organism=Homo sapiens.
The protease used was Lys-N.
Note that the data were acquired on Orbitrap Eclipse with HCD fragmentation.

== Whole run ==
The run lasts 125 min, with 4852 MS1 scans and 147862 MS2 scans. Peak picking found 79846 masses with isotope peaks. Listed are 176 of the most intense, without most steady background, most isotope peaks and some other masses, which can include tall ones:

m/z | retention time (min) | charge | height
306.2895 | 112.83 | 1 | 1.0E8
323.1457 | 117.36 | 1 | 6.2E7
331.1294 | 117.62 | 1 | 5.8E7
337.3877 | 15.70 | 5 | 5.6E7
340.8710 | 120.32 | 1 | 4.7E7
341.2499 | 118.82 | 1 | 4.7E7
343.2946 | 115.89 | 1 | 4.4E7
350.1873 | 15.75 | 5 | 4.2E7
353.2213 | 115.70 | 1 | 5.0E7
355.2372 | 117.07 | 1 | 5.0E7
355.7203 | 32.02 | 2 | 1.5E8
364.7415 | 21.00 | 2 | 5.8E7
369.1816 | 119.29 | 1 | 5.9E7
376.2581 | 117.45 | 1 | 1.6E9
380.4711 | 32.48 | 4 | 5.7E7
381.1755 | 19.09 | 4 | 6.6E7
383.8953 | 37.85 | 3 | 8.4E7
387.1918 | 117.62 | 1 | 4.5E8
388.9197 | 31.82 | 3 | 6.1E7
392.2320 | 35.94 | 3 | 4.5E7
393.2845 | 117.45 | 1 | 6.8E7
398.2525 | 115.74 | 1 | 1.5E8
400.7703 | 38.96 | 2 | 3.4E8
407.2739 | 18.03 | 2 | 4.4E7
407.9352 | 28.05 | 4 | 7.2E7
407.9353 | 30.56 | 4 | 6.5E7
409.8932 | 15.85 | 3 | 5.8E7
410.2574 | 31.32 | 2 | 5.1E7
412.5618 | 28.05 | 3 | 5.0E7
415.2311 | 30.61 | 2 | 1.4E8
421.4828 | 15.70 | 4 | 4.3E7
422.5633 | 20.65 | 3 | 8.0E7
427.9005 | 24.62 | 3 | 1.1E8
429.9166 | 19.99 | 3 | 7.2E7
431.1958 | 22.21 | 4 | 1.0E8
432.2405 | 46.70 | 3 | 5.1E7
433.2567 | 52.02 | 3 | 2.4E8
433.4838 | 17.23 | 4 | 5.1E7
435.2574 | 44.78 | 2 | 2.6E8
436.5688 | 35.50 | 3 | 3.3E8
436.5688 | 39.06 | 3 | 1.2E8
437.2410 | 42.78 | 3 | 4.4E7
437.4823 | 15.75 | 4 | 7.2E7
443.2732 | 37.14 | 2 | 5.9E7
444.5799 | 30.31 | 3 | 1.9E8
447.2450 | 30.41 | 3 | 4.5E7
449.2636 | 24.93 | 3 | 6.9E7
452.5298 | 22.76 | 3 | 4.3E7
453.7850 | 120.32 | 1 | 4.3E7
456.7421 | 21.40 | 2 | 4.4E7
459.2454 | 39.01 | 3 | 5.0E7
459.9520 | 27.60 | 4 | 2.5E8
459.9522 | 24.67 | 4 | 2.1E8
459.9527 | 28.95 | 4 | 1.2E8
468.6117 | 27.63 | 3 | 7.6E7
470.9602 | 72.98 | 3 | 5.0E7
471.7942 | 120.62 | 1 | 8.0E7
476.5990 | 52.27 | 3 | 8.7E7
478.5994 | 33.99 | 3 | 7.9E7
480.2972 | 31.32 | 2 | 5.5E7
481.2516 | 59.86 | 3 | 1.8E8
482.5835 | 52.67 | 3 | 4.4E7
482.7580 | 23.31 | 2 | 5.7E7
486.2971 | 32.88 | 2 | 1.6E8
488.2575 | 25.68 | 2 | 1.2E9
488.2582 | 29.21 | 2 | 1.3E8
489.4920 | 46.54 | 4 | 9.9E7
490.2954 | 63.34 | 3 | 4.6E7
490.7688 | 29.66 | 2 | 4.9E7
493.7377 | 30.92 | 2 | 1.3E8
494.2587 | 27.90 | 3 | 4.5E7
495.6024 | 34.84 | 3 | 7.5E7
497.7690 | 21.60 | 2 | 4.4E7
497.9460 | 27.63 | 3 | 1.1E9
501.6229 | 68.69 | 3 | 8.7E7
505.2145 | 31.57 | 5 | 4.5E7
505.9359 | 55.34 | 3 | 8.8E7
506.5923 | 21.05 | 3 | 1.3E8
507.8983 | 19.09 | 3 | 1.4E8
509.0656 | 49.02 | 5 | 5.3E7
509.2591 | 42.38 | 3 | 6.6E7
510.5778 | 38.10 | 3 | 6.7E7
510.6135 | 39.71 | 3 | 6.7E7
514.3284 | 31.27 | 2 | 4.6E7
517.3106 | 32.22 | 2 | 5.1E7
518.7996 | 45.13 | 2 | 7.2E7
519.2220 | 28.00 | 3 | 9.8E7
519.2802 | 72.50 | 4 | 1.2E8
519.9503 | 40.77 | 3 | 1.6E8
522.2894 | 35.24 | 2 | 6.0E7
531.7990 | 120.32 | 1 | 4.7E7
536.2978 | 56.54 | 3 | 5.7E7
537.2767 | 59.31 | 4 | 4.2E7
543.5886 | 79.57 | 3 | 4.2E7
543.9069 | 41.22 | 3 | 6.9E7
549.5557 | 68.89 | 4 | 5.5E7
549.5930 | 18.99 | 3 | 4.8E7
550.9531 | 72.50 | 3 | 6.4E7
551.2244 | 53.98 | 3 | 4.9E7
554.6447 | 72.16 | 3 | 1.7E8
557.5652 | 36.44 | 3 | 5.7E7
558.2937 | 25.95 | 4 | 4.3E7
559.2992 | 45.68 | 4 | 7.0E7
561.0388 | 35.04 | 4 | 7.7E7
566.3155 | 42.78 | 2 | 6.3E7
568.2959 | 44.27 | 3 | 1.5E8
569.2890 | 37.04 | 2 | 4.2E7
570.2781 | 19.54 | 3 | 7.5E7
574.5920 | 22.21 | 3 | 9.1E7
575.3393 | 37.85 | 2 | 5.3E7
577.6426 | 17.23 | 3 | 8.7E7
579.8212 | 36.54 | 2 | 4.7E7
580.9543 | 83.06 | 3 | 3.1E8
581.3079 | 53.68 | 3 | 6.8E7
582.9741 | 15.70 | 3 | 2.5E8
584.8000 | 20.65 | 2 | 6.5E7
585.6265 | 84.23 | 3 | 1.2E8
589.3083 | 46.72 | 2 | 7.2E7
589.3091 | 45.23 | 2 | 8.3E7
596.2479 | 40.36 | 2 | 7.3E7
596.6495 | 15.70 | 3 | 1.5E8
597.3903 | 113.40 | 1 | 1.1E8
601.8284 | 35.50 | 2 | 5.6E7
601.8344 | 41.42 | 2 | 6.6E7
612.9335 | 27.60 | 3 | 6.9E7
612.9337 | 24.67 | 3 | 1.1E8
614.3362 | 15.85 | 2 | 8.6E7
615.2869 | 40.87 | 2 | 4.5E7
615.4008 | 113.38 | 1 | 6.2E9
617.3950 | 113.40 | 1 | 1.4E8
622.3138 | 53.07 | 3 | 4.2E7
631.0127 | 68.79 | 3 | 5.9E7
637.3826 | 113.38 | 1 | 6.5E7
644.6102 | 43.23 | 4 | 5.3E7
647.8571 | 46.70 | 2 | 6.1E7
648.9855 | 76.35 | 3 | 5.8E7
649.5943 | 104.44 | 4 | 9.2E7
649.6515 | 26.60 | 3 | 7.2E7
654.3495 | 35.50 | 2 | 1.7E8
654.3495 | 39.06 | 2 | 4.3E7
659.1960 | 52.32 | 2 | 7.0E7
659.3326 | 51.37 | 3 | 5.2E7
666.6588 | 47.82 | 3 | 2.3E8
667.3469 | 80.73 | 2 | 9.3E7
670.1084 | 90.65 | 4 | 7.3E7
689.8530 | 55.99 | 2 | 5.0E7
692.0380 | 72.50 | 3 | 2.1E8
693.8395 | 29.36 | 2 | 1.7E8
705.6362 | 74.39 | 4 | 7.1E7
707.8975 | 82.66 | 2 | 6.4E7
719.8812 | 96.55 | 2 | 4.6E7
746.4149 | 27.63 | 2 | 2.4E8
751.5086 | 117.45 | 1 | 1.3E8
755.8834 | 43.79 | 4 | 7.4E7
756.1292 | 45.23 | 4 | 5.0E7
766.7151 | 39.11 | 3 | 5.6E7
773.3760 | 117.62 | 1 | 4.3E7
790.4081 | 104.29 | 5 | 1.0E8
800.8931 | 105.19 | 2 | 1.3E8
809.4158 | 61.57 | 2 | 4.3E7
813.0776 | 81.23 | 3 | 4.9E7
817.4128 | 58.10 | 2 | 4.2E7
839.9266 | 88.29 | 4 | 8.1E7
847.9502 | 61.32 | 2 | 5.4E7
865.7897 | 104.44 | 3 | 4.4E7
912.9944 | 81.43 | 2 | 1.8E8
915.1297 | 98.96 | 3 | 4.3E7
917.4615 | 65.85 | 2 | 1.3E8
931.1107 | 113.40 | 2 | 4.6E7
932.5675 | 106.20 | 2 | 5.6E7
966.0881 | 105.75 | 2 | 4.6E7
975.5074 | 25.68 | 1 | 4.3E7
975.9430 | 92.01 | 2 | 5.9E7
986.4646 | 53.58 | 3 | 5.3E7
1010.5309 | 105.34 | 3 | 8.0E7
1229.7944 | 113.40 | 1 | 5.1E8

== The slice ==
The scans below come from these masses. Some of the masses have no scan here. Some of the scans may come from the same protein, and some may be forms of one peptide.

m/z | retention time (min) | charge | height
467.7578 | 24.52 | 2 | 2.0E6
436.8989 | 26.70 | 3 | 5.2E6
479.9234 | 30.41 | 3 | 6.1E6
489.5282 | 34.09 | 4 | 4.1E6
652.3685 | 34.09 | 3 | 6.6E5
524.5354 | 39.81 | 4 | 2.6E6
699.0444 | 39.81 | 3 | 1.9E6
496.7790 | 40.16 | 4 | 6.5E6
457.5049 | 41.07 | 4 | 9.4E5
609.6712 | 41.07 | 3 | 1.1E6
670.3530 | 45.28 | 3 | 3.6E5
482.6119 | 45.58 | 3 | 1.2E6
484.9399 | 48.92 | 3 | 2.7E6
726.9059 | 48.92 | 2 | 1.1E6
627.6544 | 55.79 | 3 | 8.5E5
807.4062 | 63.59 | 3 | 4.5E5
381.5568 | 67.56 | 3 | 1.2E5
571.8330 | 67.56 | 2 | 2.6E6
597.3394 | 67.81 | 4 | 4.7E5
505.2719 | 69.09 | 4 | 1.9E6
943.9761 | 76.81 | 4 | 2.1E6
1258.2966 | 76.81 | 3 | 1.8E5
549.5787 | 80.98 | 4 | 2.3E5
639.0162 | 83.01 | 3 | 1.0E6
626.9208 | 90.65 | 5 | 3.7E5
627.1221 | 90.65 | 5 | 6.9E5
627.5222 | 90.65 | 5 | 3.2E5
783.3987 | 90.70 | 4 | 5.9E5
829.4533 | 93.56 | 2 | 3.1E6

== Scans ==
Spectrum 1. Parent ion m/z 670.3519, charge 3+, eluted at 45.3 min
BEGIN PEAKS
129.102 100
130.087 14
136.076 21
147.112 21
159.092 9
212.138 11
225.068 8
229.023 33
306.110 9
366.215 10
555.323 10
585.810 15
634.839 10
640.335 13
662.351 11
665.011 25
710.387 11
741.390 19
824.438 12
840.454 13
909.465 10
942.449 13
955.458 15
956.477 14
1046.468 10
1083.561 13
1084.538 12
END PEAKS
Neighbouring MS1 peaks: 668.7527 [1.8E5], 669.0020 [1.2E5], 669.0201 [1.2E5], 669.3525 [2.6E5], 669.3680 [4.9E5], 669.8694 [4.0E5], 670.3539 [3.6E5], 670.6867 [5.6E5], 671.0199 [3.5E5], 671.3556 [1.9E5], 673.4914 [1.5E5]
What each peak is: y1 +K at 147.11, y6 at 640.34, y7 +T at 741.39, y8 +V at 840.45, y9 +D at 955.46, b5 at 555.32, b11^2+ at 634.84, y1-H2O at 129.10, y1-NH3 at 130.09, imm Y at 136.08, imm W at 159.09
Putative peptide: KQNIAKGWQDVTATSAYK
Confidence in the match: 90%

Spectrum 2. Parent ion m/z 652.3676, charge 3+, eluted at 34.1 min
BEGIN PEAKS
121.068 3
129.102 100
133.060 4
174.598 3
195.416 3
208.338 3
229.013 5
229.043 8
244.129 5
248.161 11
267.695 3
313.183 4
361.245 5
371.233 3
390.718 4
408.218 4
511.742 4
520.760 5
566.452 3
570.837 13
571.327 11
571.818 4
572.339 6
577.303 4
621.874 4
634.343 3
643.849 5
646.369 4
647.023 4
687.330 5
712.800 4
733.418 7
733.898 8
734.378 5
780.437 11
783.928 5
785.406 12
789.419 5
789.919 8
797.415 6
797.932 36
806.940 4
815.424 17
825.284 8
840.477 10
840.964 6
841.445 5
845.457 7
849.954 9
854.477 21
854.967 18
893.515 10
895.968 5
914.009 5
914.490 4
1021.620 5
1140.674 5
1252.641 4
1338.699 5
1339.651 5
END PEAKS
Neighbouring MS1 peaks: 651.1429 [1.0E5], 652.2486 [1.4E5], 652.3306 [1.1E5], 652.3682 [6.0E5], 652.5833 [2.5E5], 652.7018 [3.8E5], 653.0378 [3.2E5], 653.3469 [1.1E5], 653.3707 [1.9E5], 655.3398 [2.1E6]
What each peak is: y2 +KT at 248.16, y3 +I at 361.25, y10 at 1140.67, y10^2+ at 570.84, y15^2+ at 849.95, y16^2+ +K at 914.01, b2^2+ +KK at 129.10, b5 +SLD at 572.34, b7 +QD at 815.42, b7^2+ at 408.22, b13^2+ at 733.42, b14^2+ +E at 797.93, b15^2+ +I at 854.48, y15-NH3^2+ at 841.45, b7-H2O at 797.42, b14-NH3^2+ at 789.42, b15-H2O^2+ at 845.46, precursor-H2O^3+ at 646.37, b14-NH3^2+ iso1 at 789.92
Putative peptide: KKSLDQDPVVRAQEIKT
Confidence in the match: 90%

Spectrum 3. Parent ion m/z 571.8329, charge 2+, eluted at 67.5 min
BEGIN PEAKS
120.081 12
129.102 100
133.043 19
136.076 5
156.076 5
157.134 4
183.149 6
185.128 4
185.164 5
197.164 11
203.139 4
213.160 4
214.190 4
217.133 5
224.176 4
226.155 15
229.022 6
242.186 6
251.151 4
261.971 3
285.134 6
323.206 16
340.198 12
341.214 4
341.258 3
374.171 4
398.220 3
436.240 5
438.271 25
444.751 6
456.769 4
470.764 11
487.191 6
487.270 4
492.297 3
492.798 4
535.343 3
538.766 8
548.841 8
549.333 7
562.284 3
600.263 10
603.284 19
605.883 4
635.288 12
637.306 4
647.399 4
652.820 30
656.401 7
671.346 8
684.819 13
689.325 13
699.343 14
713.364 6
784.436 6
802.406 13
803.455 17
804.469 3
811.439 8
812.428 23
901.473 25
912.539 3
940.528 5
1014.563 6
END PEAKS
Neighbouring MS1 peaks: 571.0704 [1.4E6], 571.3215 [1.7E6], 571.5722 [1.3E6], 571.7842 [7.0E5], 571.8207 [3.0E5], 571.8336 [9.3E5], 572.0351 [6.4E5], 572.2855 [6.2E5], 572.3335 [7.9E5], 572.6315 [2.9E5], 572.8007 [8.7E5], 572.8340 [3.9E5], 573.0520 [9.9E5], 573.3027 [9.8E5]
What each peak is: y2 +LA at 203.14, y3 +H at 340.20, y4 +F at 487.27, y6 +SD at 689.33, y7 +I at 802.41, y8 +V at 901.47, y9 +I at 1014.56, b2 +KI at 242.19, b3 +V at 341.26, b6 +ISD at 656.40, b7 +F at 803.46, b8 +H at 940.53, b8^2+ at 470.76, y2-H2O at 185.13, b2-H2O at 224.18, a2 at 214.19, int. FHL at 398.22, int. SDFH at 487.19, imm F at 120.08
Putative peptide: KIVISDFHLA
Confidence in the match: 99%

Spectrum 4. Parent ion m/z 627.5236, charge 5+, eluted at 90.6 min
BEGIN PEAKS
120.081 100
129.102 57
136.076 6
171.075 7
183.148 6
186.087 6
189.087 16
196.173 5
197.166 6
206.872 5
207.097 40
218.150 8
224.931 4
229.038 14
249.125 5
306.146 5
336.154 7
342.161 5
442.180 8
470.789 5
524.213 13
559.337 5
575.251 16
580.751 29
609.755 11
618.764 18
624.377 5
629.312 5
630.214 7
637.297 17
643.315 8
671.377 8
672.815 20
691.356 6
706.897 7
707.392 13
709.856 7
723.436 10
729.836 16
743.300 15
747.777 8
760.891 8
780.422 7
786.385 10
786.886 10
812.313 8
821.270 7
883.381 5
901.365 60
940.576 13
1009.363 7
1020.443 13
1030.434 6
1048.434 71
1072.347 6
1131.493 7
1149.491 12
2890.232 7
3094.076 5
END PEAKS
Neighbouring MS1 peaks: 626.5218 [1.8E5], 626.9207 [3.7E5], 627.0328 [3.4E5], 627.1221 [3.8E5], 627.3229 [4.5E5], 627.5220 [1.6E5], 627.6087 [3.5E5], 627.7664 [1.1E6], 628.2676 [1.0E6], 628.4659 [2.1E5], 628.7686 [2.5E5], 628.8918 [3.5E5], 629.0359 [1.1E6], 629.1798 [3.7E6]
What each peak is: y2 +KA at 218.15, y5 +IEV at 559.34, y9 at 940.58, y9^2+ at 470.79, y13^2+ at 671.38, y14^2+ +A at 706.90, y15^2+ +F at 780.42, b8^2+ at 524.21, b9^2+ +L at 580.75, b10^2+ +L at 637.30, b11^2+ +A at 672.82, b12^2+ +N at 729.84, b13^2+ +L at 786.39, int. FAS at 306.15, int. PGKVIE at 624.38, imm F at 120.08, y14^2+ iso1 at 707.39, b13^2+ iso1 at 786.89
Putative peptide: KC[+57.0215]HDFQC[+57.0215]ALLANLFASEGQPGKVIEVKA via the M+3 peak
Confidence in the match: 90%

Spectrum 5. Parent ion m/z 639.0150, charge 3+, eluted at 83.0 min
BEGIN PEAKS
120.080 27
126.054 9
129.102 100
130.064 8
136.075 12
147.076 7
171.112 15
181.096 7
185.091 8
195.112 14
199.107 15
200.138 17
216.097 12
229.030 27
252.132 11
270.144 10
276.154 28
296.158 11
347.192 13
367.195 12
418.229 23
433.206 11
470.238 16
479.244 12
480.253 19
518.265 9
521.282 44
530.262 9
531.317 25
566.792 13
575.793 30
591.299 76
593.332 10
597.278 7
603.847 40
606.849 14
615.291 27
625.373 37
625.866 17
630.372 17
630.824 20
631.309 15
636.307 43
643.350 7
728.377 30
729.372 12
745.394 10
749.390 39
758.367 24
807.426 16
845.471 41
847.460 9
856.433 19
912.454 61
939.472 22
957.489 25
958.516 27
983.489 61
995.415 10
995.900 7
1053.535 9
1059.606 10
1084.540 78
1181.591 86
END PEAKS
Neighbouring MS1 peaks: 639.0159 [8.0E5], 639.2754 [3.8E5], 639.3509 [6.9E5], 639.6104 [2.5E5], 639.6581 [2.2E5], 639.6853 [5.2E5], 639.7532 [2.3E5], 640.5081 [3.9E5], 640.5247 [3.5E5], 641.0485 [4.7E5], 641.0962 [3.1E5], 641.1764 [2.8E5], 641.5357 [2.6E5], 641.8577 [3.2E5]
What each peak is: y2 +KE at 276.15, y3 +A at 347.19, y4 +A at 418.23, y5 +L at 531.32, y6 +V at 630.37, y8 +SQ at 845.47, y10 +TL at 1059.61, b5 at 615.29, b6 +I at 728.38, b7 +Q at 856.43, b8 +T at 957.49, b8^2+ at 479.24, b5-H2O at 597.28, b8-H2O at 939.47, b8-H2O^2+ at 470.24, b9-NH3 at 1053.54
Putative peptide: KVEEEIQTLSQVLAAKE
Confidence in the match: 99%

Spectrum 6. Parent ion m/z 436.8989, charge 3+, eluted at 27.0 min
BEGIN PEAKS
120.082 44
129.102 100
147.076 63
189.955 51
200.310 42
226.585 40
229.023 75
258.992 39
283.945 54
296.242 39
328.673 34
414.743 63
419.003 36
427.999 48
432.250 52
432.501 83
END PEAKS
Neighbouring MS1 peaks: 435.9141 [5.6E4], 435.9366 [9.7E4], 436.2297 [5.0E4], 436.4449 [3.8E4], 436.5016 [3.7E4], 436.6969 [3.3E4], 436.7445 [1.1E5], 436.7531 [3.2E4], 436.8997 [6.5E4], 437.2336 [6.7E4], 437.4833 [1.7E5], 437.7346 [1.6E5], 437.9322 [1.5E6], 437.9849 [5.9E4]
What each peak is: no assignments
Putative peptide: no reliable match

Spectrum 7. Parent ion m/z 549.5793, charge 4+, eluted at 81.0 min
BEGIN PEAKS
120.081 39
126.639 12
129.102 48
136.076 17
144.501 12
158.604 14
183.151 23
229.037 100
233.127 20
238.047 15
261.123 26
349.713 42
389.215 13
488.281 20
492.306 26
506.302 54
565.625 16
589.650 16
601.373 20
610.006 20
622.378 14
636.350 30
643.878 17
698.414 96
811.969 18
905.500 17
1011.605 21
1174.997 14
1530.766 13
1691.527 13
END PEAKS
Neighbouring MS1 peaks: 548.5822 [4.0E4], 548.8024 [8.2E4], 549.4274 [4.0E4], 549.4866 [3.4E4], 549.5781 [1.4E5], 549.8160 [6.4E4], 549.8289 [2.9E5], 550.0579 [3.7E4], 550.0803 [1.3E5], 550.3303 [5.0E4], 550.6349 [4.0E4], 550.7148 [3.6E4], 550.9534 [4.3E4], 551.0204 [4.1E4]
What each peak is: y3 +NQK at 389.22, y4 +V at 488.28, y5 +L at 601.37, y6 +P at 698.41, y6^2+ at 349.71, b10 at 1011.61, b10^2+ at 506.30, b12^2+ +PY at 636.35, y1-H2O at 129.10, imm Y at 136.08
Putative peptide: KTRIAEVGGVPYLLPLVNQK
Confidence in the match: 90%

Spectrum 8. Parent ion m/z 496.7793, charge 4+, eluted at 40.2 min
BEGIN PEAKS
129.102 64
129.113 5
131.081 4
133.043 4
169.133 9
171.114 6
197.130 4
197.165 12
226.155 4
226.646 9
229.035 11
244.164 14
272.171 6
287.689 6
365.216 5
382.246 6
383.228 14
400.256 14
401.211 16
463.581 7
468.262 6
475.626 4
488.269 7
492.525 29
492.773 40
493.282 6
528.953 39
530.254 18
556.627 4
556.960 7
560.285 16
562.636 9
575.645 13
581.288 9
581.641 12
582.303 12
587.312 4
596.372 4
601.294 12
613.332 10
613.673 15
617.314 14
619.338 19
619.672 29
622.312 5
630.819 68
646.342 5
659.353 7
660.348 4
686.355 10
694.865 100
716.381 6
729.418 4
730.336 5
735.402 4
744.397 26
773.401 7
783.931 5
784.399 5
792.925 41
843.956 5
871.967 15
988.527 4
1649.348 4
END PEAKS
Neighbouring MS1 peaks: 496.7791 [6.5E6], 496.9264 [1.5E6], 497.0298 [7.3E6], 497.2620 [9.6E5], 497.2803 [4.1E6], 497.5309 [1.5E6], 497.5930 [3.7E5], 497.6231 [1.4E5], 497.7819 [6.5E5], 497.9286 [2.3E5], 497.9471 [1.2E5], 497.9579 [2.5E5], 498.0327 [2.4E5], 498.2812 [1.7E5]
What each peak is: y2 +RP at 272.17, y3 +E at 401.21, y4 +E at 530.25, y5 +A at 601.29, y6 +E at 730.34, y9^2+ +RFQ at 581.29, y10^2+ +V at 630.82, y11^2+ +K at 694.87, y11^3+ at 463.58, y12^2+ +V at 744.40, y13^2+ +P at 792.93, y13^3+ at 528.95, y14^3+ +T at 562.64, y15^2+ +G at 871.97, y15^3+ at 581.64, y16^3+ +I at 619.34, b4 at 400.26, b6 +PV at 596.37, y10-NH3^2+ at 622.31, y11-NH3^2+ at 686.36, y12-H2O^2+ at 735.40, b4-H2O at 382.25, b4-NH3 at 383.23, b14-NH3^2+ at 783.93, precursor-NH3^4+ at 492.53, int. PV-CO at 169.13, int. IG at 171.11, int. PV at 197.13, imm R at 129.11, precursor-NH3^4+ iso1 at 492.77, y16^3+ iso1 at 619.67
Putative peptide: KIGTPVKVRFQEAEERP
Confidence in the match: 99%

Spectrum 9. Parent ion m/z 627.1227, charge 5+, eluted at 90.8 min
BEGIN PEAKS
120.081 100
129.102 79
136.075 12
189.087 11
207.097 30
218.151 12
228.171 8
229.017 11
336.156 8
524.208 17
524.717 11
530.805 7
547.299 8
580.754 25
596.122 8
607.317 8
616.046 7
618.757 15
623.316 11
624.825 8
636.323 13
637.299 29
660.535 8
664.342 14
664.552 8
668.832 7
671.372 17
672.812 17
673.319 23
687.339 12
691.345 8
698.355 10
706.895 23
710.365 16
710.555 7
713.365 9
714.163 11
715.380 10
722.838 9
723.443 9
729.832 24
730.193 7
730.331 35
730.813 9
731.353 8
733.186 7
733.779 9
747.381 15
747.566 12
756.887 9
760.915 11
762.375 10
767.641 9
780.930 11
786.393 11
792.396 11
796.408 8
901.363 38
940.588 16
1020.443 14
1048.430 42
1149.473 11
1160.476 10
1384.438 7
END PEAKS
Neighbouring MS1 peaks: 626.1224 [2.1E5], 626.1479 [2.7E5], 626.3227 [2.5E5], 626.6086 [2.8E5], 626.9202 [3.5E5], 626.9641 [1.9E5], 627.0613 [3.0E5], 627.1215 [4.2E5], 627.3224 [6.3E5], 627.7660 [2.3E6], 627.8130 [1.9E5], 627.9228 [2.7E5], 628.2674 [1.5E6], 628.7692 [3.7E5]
What each peak is: y2 +KA at 218.15, y9 at 940.59, y13^2+ at 671.37, y14^2+ +A at 706.90, b8^2+ at 524.21, b9 +L at 1160.48, b9^2+ at 580.75, b10^2+ +L at 637.30, b11^2+ +A at 672.81, b12^2+ +N at 729.83, precursor-H2O^5+ at 623.32, imm F at 120.08, b11^2+ iso1 at 673.32, b12^2+ iso1 at 730.33
Putative peptide: KC[+57.0215]HDFQC[+57.0215]ALLANLFASEGQPGKVIEVKA via the M+1 peak
Confidence in the match: 90%

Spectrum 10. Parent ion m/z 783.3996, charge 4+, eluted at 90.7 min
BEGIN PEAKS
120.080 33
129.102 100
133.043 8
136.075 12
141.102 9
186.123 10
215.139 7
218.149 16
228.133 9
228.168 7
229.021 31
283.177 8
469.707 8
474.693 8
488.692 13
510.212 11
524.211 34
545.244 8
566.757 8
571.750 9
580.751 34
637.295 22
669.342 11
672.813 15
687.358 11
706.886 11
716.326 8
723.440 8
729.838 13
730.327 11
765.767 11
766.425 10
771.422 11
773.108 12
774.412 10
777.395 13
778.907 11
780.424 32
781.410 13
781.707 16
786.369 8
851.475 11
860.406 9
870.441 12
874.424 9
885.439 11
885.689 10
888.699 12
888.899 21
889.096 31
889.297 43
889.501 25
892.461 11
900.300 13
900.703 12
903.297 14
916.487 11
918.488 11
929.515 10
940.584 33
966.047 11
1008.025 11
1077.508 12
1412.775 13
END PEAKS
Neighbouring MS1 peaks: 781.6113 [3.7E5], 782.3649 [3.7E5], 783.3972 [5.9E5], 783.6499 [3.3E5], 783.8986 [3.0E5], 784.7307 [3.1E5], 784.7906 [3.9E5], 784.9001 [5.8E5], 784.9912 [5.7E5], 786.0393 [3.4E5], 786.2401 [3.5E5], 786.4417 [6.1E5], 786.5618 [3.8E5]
What each peak is: y2 +KA at 218.15, y9 at 940.58, y14 at 1412.78, y14^2+ at 706.89, y15^2+ +F at 780.42, y18^2+ +ANL at 929.52, b7^2+ at 488.69, b8^2+ +A at 524.21, b9^2+ +L at 580.75, b10^2+ +L at 637.30, b11^2+ +A at 672.81, b12^2+ +N at 729.84, b13^2+ +L at 786.37, y15-H2O^2+ at 771.42, b9-H2O^2+ at 571.75, precursor-H2O^4+ at 778.91, int. PGK at 283.18, imm F at 120.08, imm C(cam) at 133.04
Putative peptide: KC[+57.0215]HDFQC[+57.0215]ALLANLFASEGQPGKVIEVKA
Confidence in the match: 90%

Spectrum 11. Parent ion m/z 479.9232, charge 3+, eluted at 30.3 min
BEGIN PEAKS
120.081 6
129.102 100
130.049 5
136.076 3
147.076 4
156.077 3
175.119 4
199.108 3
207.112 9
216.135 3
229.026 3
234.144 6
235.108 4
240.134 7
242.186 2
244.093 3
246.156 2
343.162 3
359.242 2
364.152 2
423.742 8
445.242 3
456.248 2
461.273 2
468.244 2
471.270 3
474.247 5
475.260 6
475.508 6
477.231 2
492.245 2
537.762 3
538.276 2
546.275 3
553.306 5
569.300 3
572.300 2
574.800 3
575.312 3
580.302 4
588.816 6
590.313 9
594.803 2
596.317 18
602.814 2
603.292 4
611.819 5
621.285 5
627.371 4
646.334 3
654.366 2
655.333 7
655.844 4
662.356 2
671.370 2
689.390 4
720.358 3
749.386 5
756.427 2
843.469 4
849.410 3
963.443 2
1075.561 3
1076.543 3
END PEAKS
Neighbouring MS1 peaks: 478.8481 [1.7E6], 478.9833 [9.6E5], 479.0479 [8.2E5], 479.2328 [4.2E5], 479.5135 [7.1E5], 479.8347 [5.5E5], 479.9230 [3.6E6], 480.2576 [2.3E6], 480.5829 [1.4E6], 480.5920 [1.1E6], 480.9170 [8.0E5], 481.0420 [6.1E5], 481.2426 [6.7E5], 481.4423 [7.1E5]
What each peak is: y2 +KS at 234.14, y4 +NL at 461.27, y5 +E at 590.31, y6 +V at 689.39, y9 +EEK at 1075.56, y9^2+ at 538.28, y10^2+ +F at 611.82, y11^2+ +S at 655.33, b2 +KS at 216.14, b4 +FE at 492.25, b5 +E at 621.29, b6 +K at 749.39, b9^2+ +VEN at 546.28, b10^2+ +L at 602.81, y5-H2O at 572.30, y6-H2O at 671.37, y11-H2O^2+ at 646.33, b2-NH3 at 199.11, b9-NH3^2+ at 537.76, precursor-NH3^3+ at 474.25, int. VEN at 343.16, int. SFE at 364.15, int. VENL at 456.25, imm F at 120.08
Putative peptide: KSFEEKVENLKS
Confidence in the match: 99%

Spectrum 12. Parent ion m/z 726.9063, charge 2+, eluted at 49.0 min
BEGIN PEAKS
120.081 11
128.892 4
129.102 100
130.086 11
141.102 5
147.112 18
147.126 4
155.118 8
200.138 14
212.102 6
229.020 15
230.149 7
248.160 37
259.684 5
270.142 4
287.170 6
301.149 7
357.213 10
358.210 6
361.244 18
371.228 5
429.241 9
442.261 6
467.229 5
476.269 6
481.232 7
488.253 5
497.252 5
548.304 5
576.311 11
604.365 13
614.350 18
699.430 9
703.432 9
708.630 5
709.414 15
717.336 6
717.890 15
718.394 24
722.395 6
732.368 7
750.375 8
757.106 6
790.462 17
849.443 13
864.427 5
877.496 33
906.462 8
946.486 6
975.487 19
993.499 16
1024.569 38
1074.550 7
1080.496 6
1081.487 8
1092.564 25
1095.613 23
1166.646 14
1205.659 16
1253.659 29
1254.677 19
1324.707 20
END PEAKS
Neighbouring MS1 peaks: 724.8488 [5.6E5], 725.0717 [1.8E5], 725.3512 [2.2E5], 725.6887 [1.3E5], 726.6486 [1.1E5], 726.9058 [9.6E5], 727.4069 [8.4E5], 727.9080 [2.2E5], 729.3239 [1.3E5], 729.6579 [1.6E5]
What each peak is: y1 +K at 147.11, y2 +T at 248.16, y3 +I at 361.24, y6 +GSV at 604.37, y7 +V at 703.43, y8 +S at 790.46, y9 +S at 877.50, y10 +F at 1024.57, y11^2+ +A at 548.30, y12 +A at 1166.65, y13 +S at 1253.66, y14 +A at 1324.71, b2 +KA at 200.14, b3 +S at 287.17, b4 +A at 358.21, b5 +A at 429.24, b6 +F at 576.31, b8 +SS at 750.38, b9 +V at 849.44, b10 +G at 906.46, b11 +S at 993.50, b11^2+ at 497.25, b12 +V at 1092.56, b13 +I at 1205.66, y1-H2O at 129.10, y1-NH3 at 130.09, y2-H2O at 230.15, b3-NH3 at 270.14, b8-H2O at 732.37, b11-H2O at 975.49, b12-H2O at 1074.55, precursor-NH3^2+ at 718.39, int. ASAA at 301.15, int. GSVI at 357.21, imm F at 120.08
Putative peptide: KASAAFSSVGSVITK
Confidence in the match: 99%

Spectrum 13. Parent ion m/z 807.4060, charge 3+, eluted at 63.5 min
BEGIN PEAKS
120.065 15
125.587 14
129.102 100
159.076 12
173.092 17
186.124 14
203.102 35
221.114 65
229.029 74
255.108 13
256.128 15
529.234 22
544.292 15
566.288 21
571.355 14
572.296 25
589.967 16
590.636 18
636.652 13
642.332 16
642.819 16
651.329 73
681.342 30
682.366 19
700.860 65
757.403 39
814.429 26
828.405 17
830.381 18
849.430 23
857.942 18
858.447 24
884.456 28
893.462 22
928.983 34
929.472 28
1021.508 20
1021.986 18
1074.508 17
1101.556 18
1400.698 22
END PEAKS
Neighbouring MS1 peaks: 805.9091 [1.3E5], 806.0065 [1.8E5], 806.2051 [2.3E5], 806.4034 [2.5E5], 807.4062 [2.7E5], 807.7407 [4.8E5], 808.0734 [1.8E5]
What each peak is: y1 +T at 120.07, y2 +T at 221.11, b6 at 571.36, b14^2+ at 651.33, b15^2+ +V at 700.86, b16^2+ +L at 757.40, b17^2+ +N at 814.43, b18^2+ +S at 857.94, b19^2+ +A at 893.46, b20^2+ +A at 928.98, b22^2+ +NA at 1021.51, y2-H2O at 203.10, y12-H2O at 1101.56, b14-NH3^2+ at 642.82, b18-NH3^2+ at 849.43, b19-H2O^2+ at 884.46, int. GT at 159.08, int. AT at 173.09, b18^2+ iso1 at 858.45
Putative peptide: KVGGTKPAGGDFGEVLNSAANASATT
Confidence in the match: 90%

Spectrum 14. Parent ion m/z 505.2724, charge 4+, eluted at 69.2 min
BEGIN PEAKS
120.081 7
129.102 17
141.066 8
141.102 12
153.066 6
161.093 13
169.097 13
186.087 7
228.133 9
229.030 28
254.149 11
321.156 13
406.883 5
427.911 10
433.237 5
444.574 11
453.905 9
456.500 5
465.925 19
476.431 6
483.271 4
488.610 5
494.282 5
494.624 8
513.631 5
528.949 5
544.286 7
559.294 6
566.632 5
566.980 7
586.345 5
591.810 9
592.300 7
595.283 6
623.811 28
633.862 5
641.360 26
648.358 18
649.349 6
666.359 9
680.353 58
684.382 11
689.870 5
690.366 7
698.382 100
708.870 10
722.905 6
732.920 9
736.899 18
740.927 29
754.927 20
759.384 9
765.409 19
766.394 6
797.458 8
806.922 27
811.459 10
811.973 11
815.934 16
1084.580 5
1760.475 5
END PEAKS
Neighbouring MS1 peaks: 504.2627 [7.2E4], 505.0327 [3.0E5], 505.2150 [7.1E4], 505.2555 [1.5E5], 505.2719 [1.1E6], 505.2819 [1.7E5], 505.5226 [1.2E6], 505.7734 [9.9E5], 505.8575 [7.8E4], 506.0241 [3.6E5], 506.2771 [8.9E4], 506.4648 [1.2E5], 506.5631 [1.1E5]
What each peak is: no assignments
Putative peptide: no confident match

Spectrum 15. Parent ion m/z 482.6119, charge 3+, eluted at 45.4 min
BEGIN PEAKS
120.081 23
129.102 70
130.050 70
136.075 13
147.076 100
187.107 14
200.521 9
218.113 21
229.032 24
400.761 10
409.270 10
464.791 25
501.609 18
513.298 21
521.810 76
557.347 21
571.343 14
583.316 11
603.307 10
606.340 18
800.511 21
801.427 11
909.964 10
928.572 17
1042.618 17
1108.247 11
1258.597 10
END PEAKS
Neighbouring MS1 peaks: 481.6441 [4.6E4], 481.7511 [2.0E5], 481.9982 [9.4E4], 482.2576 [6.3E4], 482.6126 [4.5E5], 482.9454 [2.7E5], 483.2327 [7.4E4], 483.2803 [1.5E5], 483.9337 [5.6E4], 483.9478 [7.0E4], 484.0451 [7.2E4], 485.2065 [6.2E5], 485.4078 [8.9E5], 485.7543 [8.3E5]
What each peak is: y1 +Q at 147.08, y2 +A at 218.11, b7 at 800.51, b7^2+ at 400.76, b8 +Q at 928.57, b8^2+ at 464.79, b9 +N at 1042.62, b9^2+ at 521.81, b10^2+ +V at 571.34, y1-NH3 at 130.05, b9-NH3^2+ at 513.30, int. VS at 187.11, imm F at 120.08
Putative peptide: KIGRFVVQNVSAQ
Confidence in the match: 99%

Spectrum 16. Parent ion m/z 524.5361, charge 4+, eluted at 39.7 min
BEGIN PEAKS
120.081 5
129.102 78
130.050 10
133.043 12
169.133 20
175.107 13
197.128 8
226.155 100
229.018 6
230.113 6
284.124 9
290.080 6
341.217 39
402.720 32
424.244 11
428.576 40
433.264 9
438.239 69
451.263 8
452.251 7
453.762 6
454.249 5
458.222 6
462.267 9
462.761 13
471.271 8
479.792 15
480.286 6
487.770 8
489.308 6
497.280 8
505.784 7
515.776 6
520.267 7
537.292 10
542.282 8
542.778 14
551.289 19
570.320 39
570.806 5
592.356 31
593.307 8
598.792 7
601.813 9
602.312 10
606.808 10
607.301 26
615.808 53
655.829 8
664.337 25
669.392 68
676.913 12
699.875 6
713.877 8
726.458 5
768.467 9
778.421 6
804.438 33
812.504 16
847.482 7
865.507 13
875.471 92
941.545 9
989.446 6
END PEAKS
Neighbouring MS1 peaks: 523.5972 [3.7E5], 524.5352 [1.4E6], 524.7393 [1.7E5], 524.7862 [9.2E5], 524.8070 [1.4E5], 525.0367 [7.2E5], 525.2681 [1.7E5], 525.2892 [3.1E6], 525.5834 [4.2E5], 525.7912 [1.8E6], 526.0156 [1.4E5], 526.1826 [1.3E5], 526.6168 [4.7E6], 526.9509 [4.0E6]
What each peak is: y3 +PKP at 341.22, y5 +TQ at 570.32, y6 +V at 669.39, y7 +V at 768.47, y8 +P at 865.51, y8^2+ at 433.26, b6 at 726.46, b8 +NT at 941.55, b8^2+ at 471.27, b9^2+ +C[+57.0215] at 551.29, b10^2+ +E at 615.81, b11^2+ +P at 664.34, b12^2+ +V at 713.88, y2-H2O at 226.16, y4-H2O at 451.26, y4-NH3 at 452.25, b8-H2O^2+ at 462.27, b8-NH3^2+ at 462.76, b9-H2O^2+ at 542.28, b9-NH3^2+ at 542.78, b10-H2O^2+ at 606.81, b10-NH3^2+ at 607.30, b11-NH3^2+ at 655.83, imm C(cam) at 133.04
Putative peptide: KIKELNNTC[+57.0215]EPVVTQPKP
Confidence in the match: 90%

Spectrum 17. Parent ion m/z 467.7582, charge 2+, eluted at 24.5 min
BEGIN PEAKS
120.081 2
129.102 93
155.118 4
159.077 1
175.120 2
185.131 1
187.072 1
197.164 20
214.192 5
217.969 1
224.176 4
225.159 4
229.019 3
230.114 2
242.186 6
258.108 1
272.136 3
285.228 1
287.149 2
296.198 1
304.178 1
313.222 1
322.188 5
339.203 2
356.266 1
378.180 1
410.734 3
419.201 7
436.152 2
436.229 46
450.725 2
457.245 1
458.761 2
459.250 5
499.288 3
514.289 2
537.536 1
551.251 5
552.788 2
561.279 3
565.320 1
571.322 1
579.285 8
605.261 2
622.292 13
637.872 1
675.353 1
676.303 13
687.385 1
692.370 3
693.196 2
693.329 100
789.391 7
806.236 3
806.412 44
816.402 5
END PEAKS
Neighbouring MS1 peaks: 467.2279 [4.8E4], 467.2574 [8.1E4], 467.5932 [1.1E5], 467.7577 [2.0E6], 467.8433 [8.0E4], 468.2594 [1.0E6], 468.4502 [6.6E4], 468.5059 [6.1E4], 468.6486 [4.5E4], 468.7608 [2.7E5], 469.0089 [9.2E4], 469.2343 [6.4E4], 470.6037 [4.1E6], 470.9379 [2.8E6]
What each peak is: y3 +FRN at 436.23, y4 +D at 551.25, y5 +A at 622.29, y6 +A at 693.33, y7 +I at 806.41, b2 +KI at 242.19, b3 +A at 313.22, b5 +AD at 499.29, y2-NH3 at 272.14, y3-NH3 at 419.20, y5-NH3 at 605.26, y6-NH3 at 676.30, y7-NH3 at 789.39, b2-H2O at 224.18, b2-NH3 at 225.16, b3-NH3 at 296.20, a2 at 214.19, a3 at 285.23, int. AD-CO at 159.08, int. AD at 187.07, int. AAD at 258.11, int. FR at 304.18, imm F at 120.08
Putative peptide: KIAADFRN
Confidence in the match: 99%

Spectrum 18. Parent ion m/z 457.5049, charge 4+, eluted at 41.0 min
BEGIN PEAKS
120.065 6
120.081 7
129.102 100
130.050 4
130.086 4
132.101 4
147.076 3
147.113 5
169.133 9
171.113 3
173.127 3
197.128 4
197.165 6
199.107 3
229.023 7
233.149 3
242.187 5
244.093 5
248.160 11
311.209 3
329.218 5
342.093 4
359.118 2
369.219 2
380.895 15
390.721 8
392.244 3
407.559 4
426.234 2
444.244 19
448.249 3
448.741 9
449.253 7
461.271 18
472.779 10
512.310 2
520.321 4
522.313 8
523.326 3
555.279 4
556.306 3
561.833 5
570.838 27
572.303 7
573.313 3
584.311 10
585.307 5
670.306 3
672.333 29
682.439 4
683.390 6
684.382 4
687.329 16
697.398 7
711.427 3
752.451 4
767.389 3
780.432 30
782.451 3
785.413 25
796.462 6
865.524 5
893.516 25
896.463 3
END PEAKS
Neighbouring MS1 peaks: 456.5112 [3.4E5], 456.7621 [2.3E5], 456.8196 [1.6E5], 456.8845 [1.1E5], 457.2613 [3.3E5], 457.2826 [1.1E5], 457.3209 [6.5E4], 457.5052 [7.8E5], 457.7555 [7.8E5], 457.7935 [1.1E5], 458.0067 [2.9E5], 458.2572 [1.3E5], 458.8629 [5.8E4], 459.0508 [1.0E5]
Against scan 2, the neutral mass is about 128.09 Da lighter. Shared peaks include scan 2's y2 and y10^2+. Moved by the same mass: scan 2's b5 to 444.24 (b4 here), b7 to 687.33 (b6 here).
What each peak is: y1 +T at 120.07, y2 +K at 248.16, y8^2+ at 472.78, y9^2+ +V at 522.31, y10^2+ +P at 570.84, y10^3+ at 380.90, b3 +KSL at 329.22, b4 +D at 444.24, b5 +Q at 572.30, b6 +D at 687.33, y10-H2O^2+ at 561.83, b2-NH3 at 199.11, b3-H2O at 311.21, b4-H2O at 426.23, b5-NH3 at 555.28, b6-NH3 at 670.31, int. DQD at 359.12
Putative peptide: KSLDQDPVVRAQEIKT
Confidence in the match: 99%

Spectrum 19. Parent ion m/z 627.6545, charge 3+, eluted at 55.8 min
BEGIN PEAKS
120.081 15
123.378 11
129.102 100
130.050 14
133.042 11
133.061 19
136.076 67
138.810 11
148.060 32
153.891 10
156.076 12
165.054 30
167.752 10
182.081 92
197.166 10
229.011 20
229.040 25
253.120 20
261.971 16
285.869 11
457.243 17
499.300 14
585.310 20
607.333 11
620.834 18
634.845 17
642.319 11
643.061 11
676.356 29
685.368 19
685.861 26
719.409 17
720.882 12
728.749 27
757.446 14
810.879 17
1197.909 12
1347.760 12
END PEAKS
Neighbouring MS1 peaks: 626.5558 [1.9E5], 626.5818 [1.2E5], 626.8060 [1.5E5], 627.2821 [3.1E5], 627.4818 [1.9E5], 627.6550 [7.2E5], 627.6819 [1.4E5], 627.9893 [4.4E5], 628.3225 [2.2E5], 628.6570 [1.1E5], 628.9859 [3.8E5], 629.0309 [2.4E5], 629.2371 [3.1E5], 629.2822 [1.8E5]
What each peak is: y1 +Y at 182.08, y2 +A at 253.12, b10^2+ at 585.31, b11^2+ +V at 634.85, b12^2+ +T at 685.37, b13^2+ +A at 720.88, b2-H2O^2+ at 120.08, b12-H2O^2+ at 676.36, imm Y at 136.08
Putative peptide: KQNIAKGWQDVTATSAY
Confidence in the match: 90%

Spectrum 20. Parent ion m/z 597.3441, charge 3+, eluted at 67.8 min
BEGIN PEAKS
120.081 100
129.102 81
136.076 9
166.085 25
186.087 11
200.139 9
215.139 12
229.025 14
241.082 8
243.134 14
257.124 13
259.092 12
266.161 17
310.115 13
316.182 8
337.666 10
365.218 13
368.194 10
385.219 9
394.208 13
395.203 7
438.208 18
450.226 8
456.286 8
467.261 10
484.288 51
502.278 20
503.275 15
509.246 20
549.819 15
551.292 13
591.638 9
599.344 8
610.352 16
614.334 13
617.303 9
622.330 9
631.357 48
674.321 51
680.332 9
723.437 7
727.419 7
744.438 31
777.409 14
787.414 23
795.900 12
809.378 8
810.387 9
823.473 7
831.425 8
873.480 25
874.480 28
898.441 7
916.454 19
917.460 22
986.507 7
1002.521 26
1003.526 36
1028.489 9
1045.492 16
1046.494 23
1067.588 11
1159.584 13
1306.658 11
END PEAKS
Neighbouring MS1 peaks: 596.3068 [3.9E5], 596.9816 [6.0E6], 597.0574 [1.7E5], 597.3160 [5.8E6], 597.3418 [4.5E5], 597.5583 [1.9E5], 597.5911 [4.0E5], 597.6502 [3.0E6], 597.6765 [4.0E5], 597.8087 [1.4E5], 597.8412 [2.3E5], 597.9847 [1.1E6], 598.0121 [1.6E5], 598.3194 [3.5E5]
What each peak is: y10 at 1067.59, b2 +KA at 200.14, b6 at 610.35, b7 +I at 723.44
Putative peptide: KAEPAIIPATRNEPIGL
Confidence in the match: 50%

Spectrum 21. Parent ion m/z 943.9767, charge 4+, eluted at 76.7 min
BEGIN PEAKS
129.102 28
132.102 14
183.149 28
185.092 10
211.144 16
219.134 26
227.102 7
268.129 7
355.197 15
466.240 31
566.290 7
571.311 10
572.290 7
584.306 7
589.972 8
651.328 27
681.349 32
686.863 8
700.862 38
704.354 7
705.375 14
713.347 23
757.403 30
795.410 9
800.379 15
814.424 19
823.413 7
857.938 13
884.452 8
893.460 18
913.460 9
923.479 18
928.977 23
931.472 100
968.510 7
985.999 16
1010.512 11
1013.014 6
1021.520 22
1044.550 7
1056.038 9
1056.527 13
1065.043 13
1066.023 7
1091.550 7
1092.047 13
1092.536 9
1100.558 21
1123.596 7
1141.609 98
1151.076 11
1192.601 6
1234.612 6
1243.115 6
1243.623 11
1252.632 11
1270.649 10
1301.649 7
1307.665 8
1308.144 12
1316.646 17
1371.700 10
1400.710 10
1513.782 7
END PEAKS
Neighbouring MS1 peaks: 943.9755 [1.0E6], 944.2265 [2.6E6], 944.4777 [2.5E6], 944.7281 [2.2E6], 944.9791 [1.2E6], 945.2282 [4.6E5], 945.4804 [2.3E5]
Against scan 13, this peptide measures about 1352.68 Da heavier. Shared peaks include that scan's b14^2+, b15^2+, b16^2+, b17^2+, b18^2+, b19^2+, b20^2+ and b22^2+.
What each peak is: y1 +L at 132.10, y2 +S at 219.13, y6 at 705.38, y8 +PE at 931.47, y8^2+ at 466.24, y9 +L at 1044.55, y10 +P at 1141.61, y10^2+ at 571.31, y11 +E at 1270.65, y12 +T at 1371.70, b11 at 968.51, b14 +FGE at 1301.65, b14^2+ at 651.33, b15 +V at 1400.71, b15^2+ at 700.86, b16^2+ +L at 757.40, b17^2+ +N at 814.42, b18^2+ +S at 857.94, b19^2+ +A at 893.46, b20^2+ +A at 928.98, b21^2+ +N at 986.00, b22^2+ +A at 1021.52, b22^3+ at 681.35, b23^2+ +S at 1065.04, b24^2+ +A at 1100.56, b25^2+ +T at 1151.08, b28^2+ +TTE at 1316.65, y8-H2O at 913.46, y10-H2O at 1123.60, y11-H2O at 1252.63, b2-NH3 at 211.14, b19-H2O^2+ at 884.45, b23-NH3^2+ at 1056.53, b24-H2O^2+ at 1091.55, b24-NH3^2+ at 1092.05, b26-H2O^2+ at 1192.60, b27-H2O^2+ at 1243.12, int. EP at 227.10, int. PEK at 355.20, int. PEKTQ at 584.31, int. PEKTQE at 713.35, b27-H2O^2+ iso1 at 1243.62
Putative peptide: KVGGTKPAGGDFGEVLNSAANASATTTEPLPEKTQESL
Confidence in the match: 99%

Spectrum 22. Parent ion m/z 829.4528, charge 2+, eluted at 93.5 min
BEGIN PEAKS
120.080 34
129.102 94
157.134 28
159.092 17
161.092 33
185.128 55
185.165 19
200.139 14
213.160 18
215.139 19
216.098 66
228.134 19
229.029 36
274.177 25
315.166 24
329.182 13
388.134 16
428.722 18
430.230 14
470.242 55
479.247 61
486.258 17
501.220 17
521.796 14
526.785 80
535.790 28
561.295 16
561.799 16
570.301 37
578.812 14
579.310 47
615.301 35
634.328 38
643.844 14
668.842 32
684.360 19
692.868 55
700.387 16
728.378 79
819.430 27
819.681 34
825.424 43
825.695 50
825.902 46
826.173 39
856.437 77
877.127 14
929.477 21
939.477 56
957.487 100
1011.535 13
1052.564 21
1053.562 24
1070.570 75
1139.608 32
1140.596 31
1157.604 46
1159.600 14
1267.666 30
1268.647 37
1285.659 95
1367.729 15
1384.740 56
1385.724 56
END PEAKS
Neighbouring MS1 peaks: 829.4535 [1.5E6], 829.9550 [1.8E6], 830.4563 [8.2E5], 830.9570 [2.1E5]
Against scan 5, this peptide measures about 257.13 Da lighter. The peaks in common include scan 5's b5, b6, b7, b8 and b8^2+. Moved by the same mass: scan 5's y4 to 161.09 (y2 here), y5 to 274.18 (y3 here).
What each peak is: y2 +AA at 161.09, y3 +L at 274.18, b4 at 486.26, b5 +E at 615.30, b6 +I at 728.38, b7 +Q at 856.44, b7^2+ at 428.72, b8 +T at 957.49, b8^2+ at 479.25, b9 +L at 1070.57, b9^2+ at 535.79, b10 +S at 1157.60, b10^2+ at 579.31, b11 +Q at 1285.66, b12 +V at 1384.74, b12^2+ at 692.87, b8-H2O at 939.48, b8-H2O^2+ at 470.24, b9-H2O at 1052.56, b9-H2O^2+ at 526.79, b10-H2O^2+ at 570.30, b11-H2O at 1267.67, b11-NH3 at 1268.65, b11-H2O^2+ at 634.33, b12-NH3^2+ at 684.36, a6 at 700.39, int. LA-CO at 157.13, int. LA at 185.13, int. VL-CO at 185.17, int. QV-CO at 200.14, int. VL at 213.16, int. TL at 215.14, int. SQ at 216.10, int. QV at 228.13, int. SQV at 315.17, int. LSQ at 329.18, int. EEE at 388.13, int. QTLS at 430.23, int. EEEI at 501.22, b9-H2O iso1 at 1053.56
Putative peptide: KVEEEIQTLSQVLAA
Confidence in the match: 99%

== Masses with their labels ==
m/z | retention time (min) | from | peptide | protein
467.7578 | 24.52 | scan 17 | KIAADFRN | HSPH1
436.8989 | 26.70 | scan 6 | not assigned | -
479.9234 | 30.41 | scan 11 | KSFEEKVENLKS | TPD52
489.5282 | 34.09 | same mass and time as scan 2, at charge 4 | KKSLDQDPVVRAQEIKT | HSPH1
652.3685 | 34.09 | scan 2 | KKSLDQDPVVRAQEIKT | HSPH1
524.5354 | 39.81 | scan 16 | KIKELNNTC[+57.0215]EPVVTQPKP | HSPH1
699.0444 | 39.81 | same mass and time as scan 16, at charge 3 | KIKELNNTC[+57.0215]EPVVTQPKP | HSPH1
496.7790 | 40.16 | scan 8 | KIGTPVKVRFQEAEERP | HSPH1
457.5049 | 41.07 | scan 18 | KSLDQDPVVRAQEIKT | HSPH1
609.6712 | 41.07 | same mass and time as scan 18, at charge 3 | KSLDQDPVVRAQEIKT | HSPH1
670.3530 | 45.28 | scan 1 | KQNIAKGWQDVTATSAYK | TPD52
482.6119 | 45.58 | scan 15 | KIGRFVVQNVSAQ | HSPH1
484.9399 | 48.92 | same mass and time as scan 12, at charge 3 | KASAAFSSVGSVITK | TPD52
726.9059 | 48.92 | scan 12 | KASAAFSSVGSVITK | TPD52
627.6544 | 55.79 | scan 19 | KQNIAKGWQDVTATSAY | TPD52
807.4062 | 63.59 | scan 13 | KVGGTKPAGGDFGEVLNSAANASATT | TPD52
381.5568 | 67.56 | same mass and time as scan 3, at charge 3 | KIVISDFHLA | CAMKV
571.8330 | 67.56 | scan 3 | KIVISDFHLA | CAMKV
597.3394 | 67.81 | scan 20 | KAEPAIIPATRNEPIGL (only a guess) | KATNB1, if the peptide is right
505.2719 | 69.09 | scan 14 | not assigned | -
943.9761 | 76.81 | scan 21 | KVGGTKPAGGDFGEVLNSAANASATTTEPLPEKTQESL | TPD52
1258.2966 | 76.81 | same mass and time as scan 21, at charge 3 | KVGGTKPAGGDFGEVLNSAANASATTTEPLPEKTQESL | TPD52
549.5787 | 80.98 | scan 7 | KTRIAEVGGVPYLLPLVNQK | C11orf54
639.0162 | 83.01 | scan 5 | KVEEEIQTLSQVLAAKE | TPD52
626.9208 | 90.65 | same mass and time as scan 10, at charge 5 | KC[+57.0215]HDFQC[+57.0215]ALLANLFASEGQPGKVIEVKA | C11orf54
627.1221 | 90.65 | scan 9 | KC[+57.0215]HDFQC[+57.0215]ALLANLFASEGQPGKVIEVKA via the M+1 peak | C11orf54
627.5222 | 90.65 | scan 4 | KC[+57.0215]HDFQC[+57.0215]ALLANLFASEGQPGKVIEVKA via the M+3 peak | C11orf54
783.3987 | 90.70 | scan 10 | KC[+57.0215]HDFQC[+57.0215]ALLANLFASEGQPGKVIEVKA | C11orf54
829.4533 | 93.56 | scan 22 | KVEEEIQTLSQVLAA | TPD52

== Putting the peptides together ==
- Scans 1, 5, 11, 12, 13, 19, 21 and 22: 8 peptides of Tumor protein D52 (TPD52, P55327). These scans cover residues 85-101, 120-137, 149-163 and 175-224 of its 224 residues.
- Scans 2, 8, 15, 16, 17 and 18: 6 peptides of Heat shock protein 105 kDa (HSPH1, Q92598). These scans cover residues 458-470, 697-713, 728-735 and 771-805 of its 858 residues.
- Scans 4, 7, 9 and 10: 2 peptides of Ester hydrolase C11orf54 (C11orf54, Q9H0W9). These scans cover residues 56-75 and 148-175 of its 315 residues.